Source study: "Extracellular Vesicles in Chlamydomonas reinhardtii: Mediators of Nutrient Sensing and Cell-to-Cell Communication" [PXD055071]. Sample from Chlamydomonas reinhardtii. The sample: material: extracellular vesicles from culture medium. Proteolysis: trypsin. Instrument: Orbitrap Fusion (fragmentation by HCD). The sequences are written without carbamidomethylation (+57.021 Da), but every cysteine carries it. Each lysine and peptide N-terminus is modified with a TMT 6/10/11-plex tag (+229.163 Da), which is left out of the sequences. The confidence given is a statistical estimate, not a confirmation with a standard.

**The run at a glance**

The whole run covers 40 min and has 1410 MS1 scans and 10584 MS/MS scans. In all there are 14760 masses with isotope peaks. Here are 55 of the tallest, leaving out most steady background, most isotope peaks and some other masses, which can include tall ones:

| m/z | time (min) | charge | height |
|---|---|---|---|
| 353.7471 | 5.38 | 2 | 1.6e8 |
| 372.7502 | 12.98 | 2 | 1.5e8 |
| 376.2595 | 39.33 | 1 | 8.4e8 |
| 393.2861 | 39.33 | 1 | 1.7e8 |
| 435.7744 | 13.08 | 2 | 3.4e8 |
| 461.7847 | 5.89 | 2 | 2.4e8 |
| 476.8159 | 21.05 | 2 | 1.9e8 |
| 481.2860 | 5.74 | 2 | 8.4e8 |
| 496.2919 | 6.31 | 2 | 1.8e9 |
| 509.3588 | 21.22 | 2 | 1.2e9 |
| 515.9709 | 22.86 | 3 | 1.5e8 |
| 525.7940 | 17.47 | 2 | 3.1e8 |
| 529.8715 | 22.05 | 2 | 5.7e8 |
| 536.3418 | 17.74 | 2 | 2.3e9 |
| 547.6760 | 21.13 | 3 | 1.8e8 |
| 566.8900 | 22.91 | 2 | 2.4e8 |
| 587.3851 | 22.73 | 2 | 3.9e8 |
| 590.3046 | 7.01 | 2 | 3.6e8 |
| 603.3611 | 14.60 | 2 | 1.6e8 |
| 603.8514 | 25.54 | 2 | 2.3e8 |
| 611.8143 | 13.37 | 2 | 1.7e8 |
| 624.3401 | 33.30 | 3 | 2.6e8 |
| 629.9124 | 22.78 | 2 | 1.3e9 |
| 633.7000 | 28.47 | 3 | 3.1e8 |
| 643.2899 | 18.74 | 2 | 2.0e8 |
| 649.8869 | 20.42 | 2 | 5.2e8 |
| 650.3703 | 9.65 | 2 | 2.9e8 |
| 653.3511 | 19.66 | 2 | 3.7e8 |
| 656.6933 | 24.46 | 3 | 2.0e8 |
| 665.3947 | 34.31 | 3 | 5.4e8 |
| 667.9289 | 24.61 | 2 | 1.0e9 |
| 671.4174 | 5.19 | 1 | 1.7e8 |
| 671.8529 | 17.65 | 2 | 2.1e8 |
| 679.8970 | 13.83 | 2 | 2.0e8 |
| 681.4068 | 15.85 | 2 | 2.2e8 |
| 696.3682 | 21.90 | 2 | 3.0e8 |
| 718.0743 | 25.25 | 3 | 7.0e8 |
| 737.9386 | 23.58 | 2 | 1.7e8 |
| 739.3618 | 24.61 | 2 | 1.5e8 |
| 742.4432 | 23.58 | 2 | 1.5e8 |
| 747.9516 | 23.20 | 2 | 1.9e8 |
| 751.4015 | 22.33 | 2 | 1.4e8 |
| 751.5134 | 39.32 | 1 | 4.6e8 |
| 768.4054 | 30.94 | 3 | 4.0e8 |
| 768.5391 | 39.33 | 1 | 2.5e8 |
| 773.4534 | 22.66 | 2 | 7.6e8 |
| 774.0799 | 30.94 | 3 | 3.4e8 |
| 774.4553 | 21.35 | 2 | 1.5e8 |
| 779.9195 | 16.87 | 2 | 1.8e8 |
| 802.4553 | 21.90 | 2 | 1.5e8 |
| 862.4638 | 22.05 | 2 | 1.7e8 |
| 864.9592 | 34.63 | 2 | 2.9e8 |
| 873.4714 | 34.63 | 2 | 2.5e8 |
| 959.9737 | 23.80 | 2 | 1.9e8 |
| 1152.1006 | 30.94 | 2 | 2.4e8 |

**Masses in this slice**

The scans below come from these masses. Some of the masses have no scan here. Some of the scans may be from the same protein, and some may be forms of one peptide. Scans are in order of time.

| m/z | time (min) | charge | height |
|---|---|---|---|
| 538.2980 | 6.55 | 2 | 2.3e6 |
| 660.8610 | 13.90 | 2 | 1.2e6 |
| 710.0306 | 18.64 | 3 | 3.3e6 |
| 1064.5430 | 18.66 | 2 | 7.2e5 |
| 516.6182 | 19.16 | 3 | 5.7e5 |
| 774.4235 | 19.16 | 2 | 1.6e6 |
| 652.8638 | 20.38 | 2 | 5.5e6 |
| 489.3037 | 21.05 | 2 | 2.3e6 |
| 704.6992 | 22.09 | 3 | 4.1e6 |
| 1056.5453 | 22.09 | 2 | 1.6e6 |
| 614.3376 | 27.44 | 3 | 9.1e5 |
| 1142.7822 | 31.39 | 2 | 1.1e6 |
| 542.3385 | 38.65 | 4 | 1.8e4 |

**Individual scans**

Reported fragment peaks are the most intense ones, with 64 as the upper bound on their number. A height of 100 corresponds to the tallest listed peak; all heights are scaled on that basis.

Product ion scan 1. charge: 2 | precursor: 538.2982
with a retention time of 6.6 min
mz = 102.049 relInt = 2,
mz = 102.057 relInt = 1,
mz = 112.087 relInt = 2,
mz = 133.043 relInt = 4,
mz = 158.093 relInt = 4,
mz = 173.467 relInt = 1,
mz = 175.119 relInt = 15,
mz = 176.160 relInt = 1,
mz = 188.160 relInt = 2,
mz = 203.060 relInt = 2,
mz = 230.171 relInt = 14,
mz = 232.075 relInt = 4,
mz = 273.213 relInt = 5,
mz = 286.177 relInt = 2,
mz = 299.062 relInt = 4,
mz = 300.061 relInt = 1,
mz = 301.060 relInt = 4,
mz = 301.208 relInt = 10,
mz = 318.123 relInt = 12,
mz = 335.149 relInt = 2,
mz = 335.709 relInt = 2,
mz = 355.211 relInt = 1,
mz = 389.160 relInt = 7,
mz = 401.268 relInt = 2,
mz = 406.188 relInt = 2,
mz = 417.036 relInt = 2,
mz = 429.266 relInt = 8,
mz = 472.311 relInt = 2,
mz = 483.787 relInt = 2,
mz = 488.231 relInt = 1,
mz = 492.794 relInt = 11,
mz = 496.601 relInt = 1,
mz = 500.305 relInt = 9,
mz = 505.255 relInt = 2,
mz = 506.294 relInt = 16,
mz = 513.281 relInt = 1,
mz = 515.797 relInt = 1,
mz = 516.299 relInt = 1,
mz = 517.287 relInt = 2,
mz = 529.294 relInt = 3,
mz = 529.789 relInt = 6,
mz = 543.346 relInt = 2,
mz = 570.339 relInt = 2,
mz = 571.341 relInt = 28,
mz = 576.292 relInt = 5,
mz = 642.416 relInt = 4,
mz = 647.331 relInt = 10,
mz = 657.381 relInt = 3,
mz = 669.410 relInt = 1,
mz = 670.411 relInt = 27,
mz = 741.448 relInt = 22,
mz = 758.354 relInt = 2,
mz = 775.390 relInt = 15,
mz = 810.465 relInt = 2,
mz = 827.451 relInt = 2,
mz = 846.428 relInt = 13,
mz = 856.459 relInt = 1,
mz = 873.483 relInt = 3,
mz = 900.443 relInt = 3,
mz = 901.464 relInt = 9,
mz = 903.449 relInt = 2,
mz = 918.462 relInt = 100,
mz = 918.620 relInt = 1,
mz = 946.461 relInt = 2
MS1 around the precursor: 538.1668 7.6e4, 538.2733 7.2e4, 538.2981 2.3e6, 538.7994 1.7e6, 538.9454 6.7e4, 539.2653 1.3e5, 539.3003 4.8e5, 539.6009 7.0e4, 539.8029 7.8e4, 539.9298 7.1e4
Ion assignments: immonium R-NH3 at 112.09, immonium C(cam) at 133.04, y(1)-NH3 at 158.09, y(1) at 175.12, cleaved tag at 230.17, int. AC at 232.08, a(1) at 273.21, b(1) at 301.21, y(2)-NH3 at 318.12, y(2) at 335.15, y(3)-NH3 at 389.16, a(2) at 401.27, y(3) at 406.19, b(2) at 429.27, a(3) at 472.31, y(4)-NH3 at 488.23, b(3) at 500.31, y(4) at 505.26, p-H2O++ at 529.29, p-NH3++ at 529.79, a(4) at 543.35, b(4) at 571.34, y(5) at 576.29, a(5) at 642.42, y(6) at 647.33, b(5) at 670.41, b(6) at 741.45, y(7) at 775.39
Likeliest peptide: AQAAVACR
Certainty: very strong
Next best: none in contention

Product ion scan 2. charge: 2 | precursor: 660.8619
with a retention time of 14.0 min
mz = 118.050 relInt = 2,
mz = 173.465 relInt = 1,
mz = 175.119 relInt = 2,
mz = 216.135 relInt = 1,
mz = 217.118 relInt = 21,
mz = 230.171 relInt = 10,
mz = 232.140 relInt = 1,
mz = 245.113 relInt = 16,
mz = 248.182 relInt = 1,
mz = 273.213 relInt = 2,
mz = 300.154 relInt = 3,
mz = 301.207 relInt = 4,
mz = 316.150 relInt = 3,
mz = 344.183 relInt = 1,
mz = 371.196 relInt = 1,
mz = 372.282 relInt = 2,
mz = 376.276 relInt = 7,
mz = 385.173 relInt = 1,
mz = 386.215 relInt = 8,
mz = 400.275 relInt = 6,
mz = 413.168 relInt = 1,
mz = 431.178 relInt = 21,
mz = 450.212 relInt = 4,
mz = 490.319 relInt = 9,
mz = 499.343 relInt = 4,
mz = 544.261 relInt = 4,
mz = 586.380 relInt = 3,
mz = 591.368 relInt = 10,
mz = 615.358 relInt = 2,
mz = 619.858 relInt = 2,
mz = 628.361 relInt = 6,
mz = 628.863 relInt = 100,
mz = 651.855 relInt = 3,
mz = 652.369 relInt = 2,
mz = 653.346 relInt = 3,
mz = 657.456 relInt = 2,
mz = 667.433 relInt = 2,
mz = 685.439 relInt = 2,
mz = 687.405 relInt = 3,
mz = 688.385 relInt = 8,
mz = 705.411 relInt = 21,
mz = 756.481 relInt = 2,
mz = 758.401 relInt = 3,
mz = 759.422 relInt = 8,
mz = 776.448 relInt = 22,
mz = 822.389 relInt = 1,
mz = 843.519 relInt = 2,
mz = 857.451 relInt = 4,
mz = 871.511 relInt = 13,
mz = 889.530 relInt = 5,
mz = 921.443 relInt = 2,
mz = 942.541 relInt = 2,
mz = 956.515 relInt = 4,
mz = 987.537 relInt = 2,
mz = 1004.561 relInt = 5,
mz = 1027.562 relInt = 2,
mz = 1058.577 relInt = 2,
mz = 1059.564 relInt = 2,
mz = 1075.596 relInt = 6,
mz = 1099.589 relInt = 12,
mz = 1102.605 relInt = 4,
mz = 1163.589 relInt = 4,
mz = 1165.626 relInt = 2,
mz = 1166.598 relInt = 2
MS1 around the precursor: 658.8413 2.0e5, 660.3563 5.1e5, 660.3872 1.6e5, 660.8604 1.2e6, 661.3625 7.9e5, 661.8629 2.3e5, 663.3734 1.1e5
Ion assignments: y(1) at 175.12, cleaved tag at 230.17, y(2) at 232.14, a(1) at 273.21, b(1) at 301.21, a(2) at 372.28, y(4)-CH4SO at 386.22, b(2) at 400.28, y(4) at 450.21, b(3) at 499.34, b(4) at 586.38, p-CH4SO++ at 628.86, p-H2O++ at 651.86, b(5)-H2O at 667.43, b(5) at 685.44, b(6) at 756.48, y(9)-CH4SO at 857.45, b(7) at 871.51, y(9) at 921.44, b(8) at 942.54, y(10)-CH4SO at 956.52
Likeliest peptide: AVVSVADAM[+15.9949]GR
Certainty: strong
Next best: none in contention

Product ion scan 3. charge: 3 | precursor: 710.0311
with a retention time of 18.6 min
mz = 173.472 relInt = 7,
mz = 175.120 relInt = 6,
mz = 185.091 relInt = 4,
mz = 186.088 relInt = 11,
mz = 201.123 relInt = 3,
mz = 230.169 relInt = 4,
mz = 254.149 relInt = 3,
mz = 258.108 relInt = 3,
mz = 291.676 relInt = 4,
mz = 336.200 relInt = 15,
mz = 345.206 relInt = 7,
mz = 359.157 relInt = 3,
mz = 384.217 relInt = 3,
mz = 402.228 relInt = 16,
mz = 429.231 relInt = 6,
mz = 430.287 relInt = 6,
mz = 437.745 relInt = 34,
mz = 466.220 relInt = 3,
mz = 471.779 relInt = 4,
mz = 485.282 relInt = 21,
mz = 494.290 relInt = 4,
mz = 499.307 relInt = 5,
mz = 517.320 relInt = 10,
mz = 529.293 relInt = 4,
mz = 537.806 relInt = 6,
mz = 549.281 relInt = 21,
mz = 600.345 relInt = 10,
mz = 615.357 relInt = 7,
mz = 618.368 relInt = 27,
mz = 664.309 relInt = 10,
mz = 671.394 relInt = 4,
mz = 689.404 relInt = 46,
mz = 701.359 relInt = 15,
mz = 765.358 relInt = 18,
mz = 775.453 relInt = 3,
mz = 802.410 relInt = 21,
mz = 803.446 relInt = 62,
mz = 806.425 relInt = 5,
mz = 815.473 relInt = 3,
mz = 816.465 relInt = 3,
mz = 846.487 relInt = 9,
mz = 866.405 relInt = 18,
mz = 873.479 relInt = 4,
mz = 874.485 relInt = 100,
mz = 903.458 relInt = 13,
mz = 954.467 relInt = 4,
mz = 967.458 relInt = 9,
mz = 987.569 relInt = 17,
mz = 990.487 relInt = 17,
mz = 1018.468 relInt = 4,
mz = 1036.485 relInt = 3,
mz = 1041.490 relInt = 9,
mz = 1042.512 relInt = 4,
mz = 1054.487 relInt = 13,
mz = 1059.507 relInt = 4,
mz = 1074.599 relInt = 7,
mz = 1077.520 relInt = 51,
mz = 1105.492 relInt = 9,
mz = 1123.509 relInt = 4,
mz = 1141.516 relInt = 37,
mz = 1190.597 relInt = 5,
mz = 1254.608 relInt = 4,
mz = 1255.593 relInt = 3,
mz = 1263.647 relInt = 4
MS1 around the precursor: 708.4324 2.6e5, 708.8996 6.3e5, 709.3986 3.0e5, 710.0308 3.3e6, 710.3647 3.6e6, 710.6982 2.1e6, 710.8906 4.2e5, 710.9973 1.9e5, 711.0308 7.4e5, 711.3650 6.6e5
Ion assignments: y(1) at 175.12, int. AN at 186.09, int. LS at 201.12, cleaved tag at 230.17, b(2) at 430.29, y(5)-CH4SO at 485.28, b(3)-H2O at 499.31, b(3) at 517.32, y(5) at 549.28, b(4) at 618.37, y(6) at 664.31, b(5)-H2O at 671.39, b(5) at 689.40, y(7)-CH4SO at 701.36, y(7) at 765.36, a(6) at 775.45, y(8)-CH4SO at 802.41, b(6) at 803.45, a(7) at 846.49, y(8) at 866.41, b(7) at 874.49, y(9)-CH4SO at 903.46, y(9) at 967.46, b(8) at 987.57, y(10)-CH4SO at 990.49, y(10) at 1054.49, b(9) at 1074.60, y(11)-CH4SO at 1077.52, y(11)-H2O at 1123.51, y(11) at 1141.52, y(12)-CH4SO at 1190.60, y(12) at 1254.61
Likeliest peptide: SLSTANAISSTTTDGGLM[+15.9949]R
Certainty: very strong
Next best: none in contention

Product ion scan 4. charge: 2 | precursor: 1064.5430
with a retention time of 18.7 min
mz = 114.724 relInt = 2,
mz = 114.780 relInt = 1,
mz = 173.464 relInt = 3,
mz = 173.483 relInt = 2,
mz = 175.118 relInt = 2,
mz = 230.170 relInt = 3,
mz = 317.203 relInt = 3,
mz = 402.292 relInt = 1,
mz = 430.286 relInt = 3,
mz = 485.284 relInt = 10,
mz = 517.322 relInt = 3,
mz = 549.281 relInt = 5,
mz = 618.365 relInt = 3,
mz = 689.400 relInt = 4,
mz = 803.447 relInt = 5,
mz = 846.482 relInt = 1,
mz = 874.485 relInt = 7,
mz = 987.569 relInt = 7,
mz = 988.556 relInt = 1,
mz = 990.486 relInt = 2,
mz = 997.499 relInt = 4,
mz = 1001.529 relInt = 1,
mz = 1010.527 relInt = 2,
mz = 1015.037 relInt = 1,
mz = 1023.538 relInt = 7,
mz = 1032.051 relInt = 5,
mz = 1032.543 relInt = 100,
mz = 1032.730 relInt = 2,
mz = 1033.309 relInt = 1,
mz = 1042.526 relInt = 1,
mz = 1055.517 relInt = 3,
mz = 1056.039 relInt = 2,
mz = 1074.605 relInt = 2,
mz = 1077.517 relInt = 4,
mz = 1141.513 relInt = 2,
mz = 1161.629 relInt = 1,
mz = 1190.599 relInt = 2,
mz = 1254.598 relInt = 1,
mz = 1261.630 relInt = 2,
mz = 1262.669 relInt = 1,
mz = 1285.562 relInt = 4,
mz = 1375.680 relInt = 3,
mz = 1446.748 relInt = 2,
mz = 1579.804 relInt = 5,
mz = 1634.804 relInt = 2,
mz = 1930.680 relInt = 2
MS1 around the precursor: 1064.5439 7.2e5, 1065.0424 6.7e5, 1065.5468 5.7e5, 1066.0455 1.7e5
The same neutral mass as scan 3, in a different charge state and at about the same time. The peaks in common include that scan's b(6), b(7), b(8), b(9), y(1), y(5), y(11) and y(12).
Ion assignments: y(1) at 175.12, cleaved tag at 230.17, b(1) at 317.20, a(2) at 402.29, b(2) at 430.29, y(5)-CH4SO at 485.28, b(3) at 517.32, y(5) at 549.28, b(4) at 618.37, b(5) at 689.40, b(6) at 803.45, a(7) at 846.48, b(7) at 874.49, b(8) at 987.57, y(10)-CH4SO at 990.49, p-CH4SO++ at 1032.54, p-NH3++ at 1056.04, b(9) at 1074.61, y(11)-CH4SO at 1077.52, y(11) at 1141.51, b(10) at 1161.63, y(12)-CH4SO at 1190.60, y(12) at 1254.60, y(13)-CH4SO at 1261.63, b(11) at 1262.67, y(14)-CH4SO at 1375.68, b(13)-H2O at 1446.75, b(14) at 1579.80, y(17)-CH4SO at 1634.80
Likeliest peptide: SLSTANAISSTTTDGGLM[+15.9949]R
Certainty: very strong
Next best: none in contention

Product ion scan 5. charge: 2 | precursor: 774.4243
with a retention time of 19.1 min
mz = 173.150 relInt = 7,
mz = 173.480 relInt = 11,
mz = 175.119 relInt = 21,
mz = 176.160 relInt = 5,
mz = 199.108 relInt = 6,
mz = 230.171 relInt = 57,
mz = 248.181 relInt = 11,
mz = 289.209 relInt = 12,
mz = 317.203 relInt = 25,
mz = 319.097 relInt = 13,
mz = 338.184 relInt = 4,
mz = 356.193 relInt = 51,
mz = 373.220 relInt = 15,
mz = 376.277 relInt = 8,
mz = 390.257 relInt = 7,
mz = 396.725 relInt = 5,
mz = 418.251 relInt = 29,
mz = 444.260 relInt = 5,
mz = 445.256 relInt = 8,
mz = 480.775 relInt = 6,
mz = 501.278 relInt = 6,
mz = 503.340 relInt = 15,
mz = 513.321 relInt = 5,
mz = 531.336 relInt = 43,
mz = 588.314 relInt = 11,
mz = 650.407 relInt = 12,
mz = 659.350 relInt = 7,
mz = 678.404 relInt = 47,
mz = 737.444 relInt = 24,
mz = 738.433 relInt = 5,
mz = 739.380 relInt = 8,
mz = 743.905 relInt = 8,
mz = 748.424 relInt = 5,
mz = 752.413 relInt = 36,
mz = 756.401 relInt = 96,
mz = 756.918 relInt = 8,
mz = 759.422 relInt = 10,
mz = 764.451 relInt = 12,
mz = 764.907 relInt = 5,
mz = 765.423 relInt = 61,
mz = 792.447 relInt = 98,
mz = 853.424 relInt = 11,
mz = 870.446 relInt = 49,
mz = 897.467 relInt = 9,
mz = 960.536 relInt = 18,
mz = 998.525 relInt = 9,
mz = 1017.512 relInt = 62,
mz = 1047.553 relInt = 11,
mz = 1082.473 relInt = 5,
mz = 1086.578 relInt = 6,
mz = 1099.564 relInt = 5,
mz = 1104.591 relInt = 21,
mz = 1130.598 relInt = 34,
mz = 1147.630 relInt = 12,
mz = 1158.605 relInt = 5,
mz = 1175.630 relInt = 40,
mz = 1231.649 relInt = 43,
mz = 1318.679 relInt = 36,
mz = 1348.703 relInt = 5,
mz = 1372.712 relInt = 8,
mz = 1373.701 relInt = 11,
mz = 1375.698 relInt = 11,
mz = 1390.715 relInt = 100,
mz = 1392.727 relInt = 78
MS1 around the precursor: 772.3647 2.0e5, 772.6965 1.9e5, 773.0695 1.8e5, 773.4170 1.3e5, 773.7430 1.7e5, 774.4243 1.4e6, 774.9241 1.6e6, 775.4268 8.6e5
Ion assignments: y(1) at 175.12, int. PT at 199.11, cleaved tag at 230.17, a(1) at 289.21, b(1) at 317.20, y(3)-NH3 at 356.19, y(3) at 373.22, a(2) at 390.26, b(2) at 418.25, y(4) at 444.26, y(5) at 501.28, a(3) at 503.34, b(3)-H2O at 513.32, b(3) at 531.34, y(6) at 588.31, a(4) at 650.41, y(7) at 659.35, b(4) at 678.40, y(8)-NH3 at 739.38, y(8) at 756.40, a(5) at 764.45, p-H2O++ at 765.42, b(5) at 792.45, y(9)-NH3 at 853.42, y(9) at 870.45, b(7) at 960.54, y(10) at 1017.51, b(9)-H2O at 1086.58, b(9) at 1104.59, y(11) at 1130.60, a(10) at 1147.63, b(10)-NH3 at 1158.61, b(10) at 1175.63, y(12) at 1231.65
Likeliest peptide: STLFNPASGAPTR
Certainty: very strong
Next best: none in contention

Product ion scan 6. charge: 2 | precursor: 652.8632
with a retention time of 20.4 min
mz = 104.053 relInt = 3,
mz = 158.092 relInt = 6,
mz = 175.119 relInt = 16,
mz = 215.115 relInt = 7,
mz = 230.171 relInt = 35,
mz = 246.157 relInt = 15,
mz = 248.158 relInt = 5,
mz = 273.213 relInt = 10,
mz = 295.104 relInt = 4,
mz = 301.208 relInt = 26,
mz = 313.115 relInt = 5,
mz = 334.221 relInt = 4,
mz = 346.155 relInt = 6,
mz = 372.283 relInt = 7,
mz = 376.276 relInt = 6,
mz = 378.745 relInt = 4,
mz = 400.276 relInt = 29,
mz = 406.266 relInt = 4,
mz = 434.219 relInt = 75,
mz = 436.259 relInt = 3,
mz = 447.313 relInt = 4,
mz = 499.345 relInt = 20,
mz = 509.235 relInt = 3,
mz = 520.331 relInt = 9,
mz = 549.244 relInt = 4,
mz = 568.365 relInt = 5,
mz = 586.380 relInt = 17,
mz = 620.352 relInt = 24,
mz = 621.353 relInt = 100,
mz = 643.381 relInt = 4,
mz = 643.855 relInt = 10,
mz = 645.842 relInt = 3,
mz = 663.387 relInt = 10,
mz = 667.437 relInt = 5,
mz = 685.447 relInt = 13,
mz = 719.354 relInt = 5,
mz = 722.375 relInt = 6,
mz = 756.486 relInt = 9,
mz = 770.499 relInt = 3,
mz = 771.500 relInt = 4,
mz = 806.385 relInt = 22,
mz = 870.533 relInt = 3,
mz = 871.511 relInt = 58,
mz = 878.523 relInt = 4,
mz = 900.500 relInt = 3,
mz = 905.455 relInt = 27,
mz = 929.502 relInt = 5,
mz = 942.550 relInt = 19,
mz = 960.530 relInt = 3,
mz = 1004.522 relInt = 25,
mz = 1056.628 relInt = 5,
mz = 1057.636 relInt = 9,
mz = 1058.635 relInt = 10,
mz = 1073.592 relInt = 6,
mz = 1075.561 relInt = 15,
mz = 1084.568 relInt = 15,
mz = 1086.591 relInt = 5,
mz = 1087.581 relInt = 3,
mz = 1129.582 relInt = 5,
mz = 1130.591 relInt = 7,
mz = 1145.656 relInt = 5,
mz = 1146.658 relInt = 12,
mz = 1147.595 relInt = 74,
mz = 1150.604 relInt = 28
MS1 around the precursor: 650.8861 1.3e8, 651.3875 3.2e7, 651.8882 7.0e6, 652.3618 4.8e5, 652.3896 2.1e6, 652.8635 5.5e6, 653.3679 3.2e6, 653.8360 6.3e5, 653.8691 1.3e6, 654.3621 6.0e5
Relative to scan 2, this peptide measures about 16.00 Da lighter. Shared peaks include that scan's b(2), b(3), b(4), b(5), b(6), b(7), b(8) and y(1). Shifted by that mass: that scan's y(4) to 434.22, y(9) to 905.46.
Ion assignments: immonium M at 104.05, y(1)-NH3 at 158.09, y(1) at 175.12, y(2)-NH3 at 215.12, cleaved tag at 230.17, a(1) at 273.21, b(1) at 301.21, y(3)-NH3 at 346.16, a(2) at 372.28, b(2) at 400.28, y(4) at 434.22, b(3) at 499.35, y(5) at 549.24, b(4)-H2O at 568.37, b(4) at 586.38, p-H2O++ at 643.86, b(5)-H2O at 667.44, b(5) at 685.45, y(7) at 719.35, b(6) at 756.49, y(8) at 806.39, b(7) at 871.51, y(9) at 905.46, b(8) at 942.55, y(10) at 1004.52, b(9) at 1073.59
Likeliest peptide: AVVSVADAMGR
Certainty: very strong
Next best: none in contention

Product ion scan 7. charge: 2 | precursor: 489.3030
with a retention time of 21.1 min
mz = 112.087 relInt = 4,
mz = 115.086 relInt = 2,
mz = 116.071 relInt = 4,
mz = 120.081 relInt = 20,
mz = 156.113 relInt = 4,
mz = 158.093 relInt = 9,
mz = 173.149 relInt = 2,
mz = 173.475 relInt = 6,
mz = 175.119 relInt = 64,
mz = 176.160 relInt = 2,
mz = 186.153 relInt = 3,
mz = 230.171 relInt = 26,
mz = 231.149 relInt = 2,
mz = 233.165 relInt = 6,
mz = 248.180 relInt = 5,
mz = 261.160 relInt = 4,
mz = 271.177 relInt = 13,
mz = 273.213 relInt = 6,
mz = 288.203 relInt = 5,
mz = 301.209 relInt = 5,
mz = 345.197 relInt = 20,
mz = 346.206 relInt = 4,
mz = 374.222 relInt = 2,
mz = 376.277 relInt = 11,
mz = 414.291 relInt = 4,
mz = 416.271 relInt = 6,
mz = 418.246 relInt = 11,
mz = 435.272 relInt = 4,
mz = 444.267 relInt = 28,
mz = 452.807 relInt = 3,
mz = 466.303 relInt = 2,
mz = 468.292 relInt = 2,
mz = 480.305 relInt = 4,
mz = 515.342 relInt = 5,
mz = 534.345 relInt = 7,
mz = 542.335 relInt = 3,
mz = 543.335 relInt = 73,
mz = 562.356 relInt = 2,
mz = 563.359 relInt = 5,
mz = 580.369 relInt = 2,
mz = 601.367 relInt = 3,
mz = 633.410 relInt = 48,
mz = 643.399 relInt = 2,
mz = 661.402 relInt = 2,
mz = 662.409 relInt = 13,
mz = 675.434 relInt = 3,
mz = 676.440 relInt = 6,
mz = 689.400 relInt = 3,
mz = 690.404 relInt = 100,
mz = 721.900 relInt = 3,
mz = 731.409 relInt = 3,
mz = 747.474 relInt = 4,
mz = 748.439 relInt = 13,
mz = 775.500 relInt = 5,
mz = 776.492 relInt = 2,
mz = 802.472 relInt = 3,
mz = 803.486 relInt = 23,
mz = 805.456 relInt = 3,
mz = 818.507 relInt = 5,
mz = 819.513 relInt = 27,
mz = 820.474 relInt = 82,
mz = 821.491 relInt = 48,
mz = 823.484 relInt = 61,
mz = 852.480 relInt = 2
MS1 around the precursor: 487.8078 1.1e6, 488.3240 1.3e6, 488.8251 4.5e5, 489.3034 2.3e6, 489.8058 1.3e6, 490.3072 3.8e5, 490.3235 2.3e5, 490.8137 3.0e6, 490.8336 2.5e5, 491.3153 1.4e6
Ion assignments: none
Likeliest peptide: no peptide assigned

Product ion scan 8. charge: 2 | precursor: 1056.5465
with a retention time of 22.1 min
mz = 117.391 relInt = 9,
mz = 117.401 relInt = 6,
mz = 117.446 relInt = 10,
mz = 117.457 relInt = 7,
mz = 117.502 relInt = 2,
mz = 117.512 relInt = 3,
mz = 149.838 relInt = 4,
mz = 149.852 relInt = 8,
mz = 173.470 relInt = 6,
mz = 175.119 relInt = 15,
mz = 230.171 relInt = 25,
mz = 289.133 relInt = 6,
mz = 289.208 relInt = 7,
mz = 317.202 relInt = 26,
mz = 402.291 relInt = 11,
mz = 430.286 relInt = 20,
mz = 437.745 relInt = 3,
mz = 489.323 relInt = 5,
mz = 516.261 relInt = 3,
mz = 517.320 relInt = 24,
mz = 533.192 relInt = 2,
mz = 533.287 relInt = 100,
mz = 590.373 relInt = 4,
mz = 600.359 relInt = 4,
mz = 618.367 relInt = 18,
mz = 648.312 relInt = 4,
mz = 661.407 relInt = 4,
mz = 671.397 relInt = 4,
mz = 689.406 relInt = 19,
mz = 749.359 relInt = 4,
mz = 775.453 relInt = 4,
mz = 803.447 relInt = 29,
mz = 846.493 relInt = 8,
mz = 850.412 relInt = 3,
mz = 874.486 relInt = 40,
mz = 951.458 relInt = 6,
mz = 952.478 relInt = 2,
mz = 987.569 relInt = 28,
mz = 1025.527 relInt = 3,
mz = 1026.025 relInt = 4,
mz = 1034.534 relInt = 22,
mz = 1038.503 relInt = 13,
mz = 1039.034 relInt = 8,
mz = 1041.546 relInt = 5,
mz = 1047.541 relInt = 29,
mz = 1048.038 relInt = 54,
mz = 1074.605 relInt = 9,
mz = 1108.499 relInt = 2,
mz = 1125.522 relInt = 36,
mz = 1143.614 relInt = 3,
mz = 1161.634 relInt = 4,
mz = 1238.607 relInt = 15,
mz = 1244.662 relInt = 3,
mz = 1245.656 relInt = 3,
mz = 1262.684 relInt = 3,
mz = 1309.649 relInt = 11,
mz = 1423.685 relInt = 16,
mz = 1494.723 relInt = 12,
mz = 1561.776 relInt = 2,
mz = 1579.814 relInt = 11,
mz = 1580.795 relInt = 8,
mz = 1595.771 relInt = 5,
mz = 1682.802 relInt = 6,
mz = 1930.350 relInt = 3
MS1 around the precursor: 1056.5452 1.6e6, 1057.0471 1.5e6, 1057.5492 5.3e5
Relative to scan 4, this peptide measures about 15.99 Da lighter. Shared peaks include scan 4's b(6), b(7), b(8), b(9), b(10), b(11), b(14) and y(1). Moved by the same mass: that scan's y(5) to 533.29, y(11) to 1125.52, y(12) to 1238.61.
Ion assignments: y(1) at 175.12, cleaved tag at 230.17, y(2)-NH3 at 289.13, a(1) at 289.21, b(1) at 317.20, a(2) at 402.29, b(2) at 430.29, a(3) at 489.32, y(5)-NH3 at 516.26, b(3) at 517.32, y(5) at 533.29, a(4) at 590.37, b(4)-H2O at 600.36, b(4) at 618.37, y(6) at 648.31, a(5) at 661.41, b(5)-H2O at 671.40, b(5) at 689.41, y(7) at 749.36, a(6) at 775.45, b(6) at 803.45, a(7) at 846.49, y(8) at 850.41, b(7) at 874.49, y(9) at 951.46, b(8) at 987.57, p-H2O++ at 1047.54, p-NH3++ at 1048.04, b(9) at 1074.61, y(11)-NH3 at 1108.50, y(11) at 1125.52, b(10)-H2O at 1143.61, b(10) at 1161.63, y(12) at 1238.61, b(11)-H2O at 1244.66, b(11)-NH3 at 1245.66, b(11) at 1262.68, y(13) at 1309.65, y(14) at 1423.69, y(15) at 1494.72, b(14) at 1579.81, y(16) at 1595.77, y(17) at 1682.80
Likeliest peptide: SLSTANAISSTTTDGGLMR
Certainty: very strong
Next best: none in contention

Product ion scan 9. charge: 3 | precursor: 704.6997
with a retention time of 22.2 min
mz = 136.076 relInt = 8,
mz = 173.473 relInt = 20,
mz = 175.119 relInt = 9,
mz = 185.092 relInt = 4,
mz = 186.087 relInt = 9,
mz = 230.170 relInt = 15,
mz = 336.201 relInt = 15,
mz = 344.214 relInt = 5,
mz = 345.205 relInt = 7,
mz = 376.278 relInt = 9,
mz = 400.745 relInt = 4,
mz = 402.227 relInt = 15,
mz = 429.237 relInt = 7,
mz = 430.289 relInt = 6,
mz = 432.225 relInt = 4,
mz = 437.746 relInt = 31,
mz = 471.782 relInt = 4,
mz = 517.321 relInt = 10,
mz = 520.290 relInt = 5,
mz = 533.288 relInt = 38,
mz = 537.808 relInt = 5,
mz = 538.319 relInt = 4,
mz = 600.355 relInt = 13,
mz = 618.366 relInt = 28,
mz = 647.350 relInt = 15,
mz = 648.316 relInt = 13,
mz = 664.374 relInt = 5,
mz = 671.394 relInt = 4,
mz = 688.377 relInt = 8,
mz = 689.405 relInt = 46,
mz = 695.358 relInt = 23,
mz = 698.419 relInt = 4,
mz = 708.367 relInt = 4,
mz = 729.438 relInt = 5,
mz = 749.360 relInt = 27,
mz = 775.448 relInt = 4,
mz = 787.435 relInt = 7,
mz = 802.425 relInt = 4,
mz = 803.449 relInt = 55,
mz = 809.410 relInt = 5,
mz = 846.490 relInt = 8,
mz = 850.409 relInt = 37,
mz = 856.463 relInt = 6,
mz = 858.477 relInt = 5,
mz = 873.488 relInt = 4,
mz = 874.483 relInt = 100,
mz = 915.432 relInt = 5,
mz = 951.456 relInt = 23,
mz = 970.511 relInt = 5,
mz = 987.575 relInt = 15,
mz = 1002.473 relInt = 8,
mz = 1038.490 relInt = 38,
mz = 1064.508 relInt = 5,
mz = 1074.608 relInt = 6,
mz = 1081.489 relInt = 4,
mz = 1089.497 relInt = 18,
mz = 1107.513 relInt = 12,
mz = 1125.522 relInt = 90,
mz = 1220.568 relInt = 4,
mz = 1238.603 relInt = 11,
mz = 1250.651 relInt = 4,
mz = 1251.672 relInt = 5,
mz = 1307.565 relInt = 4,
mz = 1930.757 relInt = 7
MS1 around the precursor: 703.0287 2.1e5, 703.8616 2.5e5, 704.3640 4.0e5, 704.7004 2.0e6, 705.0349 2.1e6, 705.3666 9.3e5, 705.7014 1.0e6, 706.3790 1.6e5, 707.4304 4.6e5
Same neutral mass as scan 8, at another charge and at about the same time. Recurring here: that scan's y(1), y(5), y(6), y(7), y(8), y(9), y(11) and y(12).
Ion assignments: y(1) at 175.12, int. AN at 186.09, cleaved tag at 230.17, b(2) at 430.29, b(3) at 517.32, y(5) at 533.29, b(4)-H2O at 600.36, b(4) at 618.37, y(6) at 648.32, b(5)-H2O at 671.39, b(5) at 689.41, y(7) at 749.36, a(6) at 775.45, b(6) at 803.45, a(7) at 846.49, y(8) at 850.41, b(7)-H2O at 856.46, b(7) at 874.48, y(9) at 951.46, b(8) at 987.58, y(10) at 1038.49, b(9) at 1074.61, y(11)-H2O at 1107.51, y(11) at 1125.52, y(12) at 1238.60
Likeliest peptide: SLSTANAISSTTTDGGLMR
Certainty: very strong
Next best: none in contention

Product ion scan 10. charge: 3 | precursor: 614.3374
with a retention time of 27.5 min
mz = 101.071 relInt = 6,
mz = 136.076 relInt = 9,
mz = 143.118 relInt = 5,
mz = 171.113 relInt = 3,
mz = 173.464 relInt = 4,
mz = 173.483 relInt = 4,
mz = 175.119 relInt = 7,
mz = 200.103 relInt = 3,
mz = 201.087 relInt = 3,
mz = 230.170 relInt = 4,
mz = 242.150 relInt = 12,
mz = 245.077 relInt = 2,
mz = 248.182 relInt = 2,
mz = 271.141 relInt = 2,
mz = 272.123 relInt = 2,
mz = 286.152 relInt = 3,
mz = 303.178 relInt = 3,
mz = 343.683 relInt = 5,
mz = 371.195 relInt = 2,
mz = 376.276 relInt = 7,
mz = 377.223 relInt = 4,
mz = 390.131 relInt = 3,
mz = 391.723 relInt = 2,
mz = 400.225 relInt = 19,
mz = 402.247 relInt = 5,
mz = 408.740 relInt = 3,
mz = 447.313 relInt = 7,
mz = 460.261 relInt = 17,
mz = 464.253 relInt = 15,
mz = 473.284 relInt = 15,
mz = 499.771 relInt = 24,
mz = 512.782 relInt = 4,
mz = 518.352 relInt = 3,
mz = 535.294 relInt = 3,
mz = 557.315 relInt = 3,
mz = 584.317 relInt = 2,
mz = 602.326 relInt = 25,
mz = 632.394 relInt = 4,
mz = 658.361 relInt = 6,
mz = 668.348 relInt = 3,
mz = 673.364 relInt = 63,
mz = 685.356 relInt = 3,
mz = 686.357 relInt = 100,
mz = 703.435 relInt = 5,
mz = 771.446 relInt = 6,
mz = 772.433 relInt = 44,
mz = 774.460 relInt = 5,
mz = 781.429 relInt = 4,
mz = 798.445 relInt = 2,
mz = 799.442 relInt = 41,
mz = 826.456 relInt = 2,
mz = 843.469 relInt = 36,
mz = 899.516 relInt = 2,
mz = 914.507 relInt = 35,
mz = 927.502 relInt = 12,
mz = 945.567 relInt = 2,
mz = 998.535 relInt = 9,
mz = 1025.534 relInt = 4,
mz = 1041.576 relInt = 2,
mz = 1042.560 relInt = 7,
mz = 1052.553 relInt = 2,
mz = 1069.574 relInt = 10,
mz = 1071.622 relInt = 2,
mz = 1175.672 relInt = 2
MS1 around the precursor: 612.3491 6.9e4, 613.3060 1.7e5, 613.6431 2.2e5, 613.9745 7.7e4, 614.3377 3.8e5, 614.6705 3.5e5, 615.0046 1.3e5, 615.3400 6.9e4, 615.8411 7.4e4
Ion assignments: immonium Q at 101.07, int. AV-CO at 143.12, int. AV at 171.11, y(1) at 175.12, int. QA at 200.10, int. AE at 201.09, cleaved tag at 230.17, int. LQ at 242.15, int. QAA at 271.14, int. AEA at 272.12, y(2)-NH3 at 286.15, y(2) at 303.18, int. ELQ at 371.20, y(3) at 402.25, b(2) at 460.26, y(4) at 473.28, y(10)-H2O++ at 512.78, b(3) at 557.32, y(5)-H2O at 584.32, y(5) at 602.33, a(4) at 658.36, b(4)-H2O at 668.35, y(6) at 673.36, b(4) at 686.36, a(5) at 771.45, y(7) at 772.43, b(5)-H2O at 781.43, b(5) at 799.44, y(8) at 843.47, y(9) at 914.51, b(6) at 927.50, b(7) at 998.54, y(10)-NH3 at 1025.53, a(8) at 1041.58, y(10) at 1042.56, b(8)-NH3 at 1052.55, b(8) at 1069.57
Likeliest peptide: TEPELQAAVAEAVQR
Certainty: very strong
Next best: none in contention

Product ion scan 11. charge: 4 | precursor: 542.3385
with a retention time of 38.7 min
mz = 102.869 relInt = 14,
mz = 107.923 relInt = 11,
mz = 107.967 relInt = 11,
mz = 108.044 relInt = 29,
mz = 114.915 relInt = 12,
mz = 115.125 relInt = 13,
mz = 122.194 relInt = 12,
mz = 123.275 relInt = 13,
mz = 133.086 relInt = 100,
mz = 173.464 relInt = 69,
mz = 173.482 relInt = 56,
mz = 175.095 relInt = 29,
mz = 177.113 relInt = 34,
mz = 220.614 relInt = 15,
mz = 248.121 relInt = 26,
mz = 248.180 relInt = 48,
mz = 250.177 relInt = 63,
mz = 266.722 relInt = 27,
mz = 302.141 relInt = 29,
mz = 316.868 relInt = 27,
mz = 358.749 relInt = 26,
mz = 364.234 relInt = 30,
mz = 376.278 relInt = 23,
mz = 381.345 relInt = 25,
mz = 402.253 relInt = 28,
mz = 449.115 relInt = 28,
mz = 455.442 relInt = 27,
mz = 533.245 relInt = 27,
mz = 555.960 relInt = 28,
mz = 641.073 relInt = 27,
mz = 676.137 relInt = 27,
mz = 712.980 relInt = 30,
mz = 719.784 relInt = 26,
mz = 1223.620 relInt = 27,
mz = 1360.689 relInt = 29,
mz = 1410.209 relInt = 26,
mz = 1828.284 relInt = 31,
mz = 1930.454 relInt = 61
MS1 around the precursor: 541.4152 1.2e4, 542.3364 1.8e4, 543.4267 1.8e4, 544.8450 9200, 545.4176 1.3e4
Ion assignments: none
Likeliest peptide: not identified

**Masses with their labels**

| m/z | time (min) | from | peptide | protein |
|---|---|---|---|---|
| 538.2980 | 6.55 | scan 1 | AQAAVACR | Uncharacterized protein (A8IYA1) |
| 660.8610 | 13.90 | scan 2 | AVVSVADAM[+15.9949]GR | Uncharacterized protein (A8IYA1) |
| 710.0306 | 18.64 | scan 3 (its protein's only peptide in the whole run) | SLSTANAISSTTTDGGLM[+15.9949]R | Uncharacterized protein (A0A2K3CV38) (rests on one peptide) |
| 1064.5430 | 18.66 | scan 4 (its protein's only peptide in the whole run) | SLSTANAISSTTTDGGLM[+15.9949]R | Uncharacterized protein (A0A2K3CV38) (rests on one peptide) |
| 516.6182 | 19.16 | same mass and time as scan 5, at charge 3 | STLFNPASGAPTR | Peptidase M11 gametolysin domain-containing protein (A0A2K3DP11) |
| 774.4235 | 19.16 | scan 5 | STLFNPASGAPTR | Peptidase M11 gametolysin domain-containing protein (A0A2K3DP11) |
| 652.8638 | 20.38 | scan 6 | AVVSVADAMGR | Uncharacterized protein (A8IYA1) |
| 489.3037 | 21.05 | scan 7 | not assigned | - |
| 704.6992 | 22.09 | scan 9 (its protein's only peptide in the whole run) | SLSTANAISSTTTDGGLMR | Uncharacterized protein (A0A2K3CV38) (rests on one peptide) |
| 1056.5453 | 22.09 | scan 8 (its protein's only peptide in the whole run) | SLSTANAISSTTTDGGLMR | Uncharacterized protein (A0A2K3CV38) (rests on one peptide) |
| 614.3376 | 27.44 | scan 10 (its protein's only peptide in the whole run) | TEPELQAAVAEAVQR | pyruvate decarboxylase (A0A2K3DWR0) (rests on one peptide) |
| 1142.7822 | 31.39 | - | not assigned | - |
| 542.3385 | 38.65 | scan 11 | not assigned | - |

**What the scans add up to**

- Scans 1, 2 and 6: 2 peptides of Uncharacterized protein (CHLRE_12g546600v5, A8IYA1). These scans cover residues 266-273 and 327-337 of its 363 residues.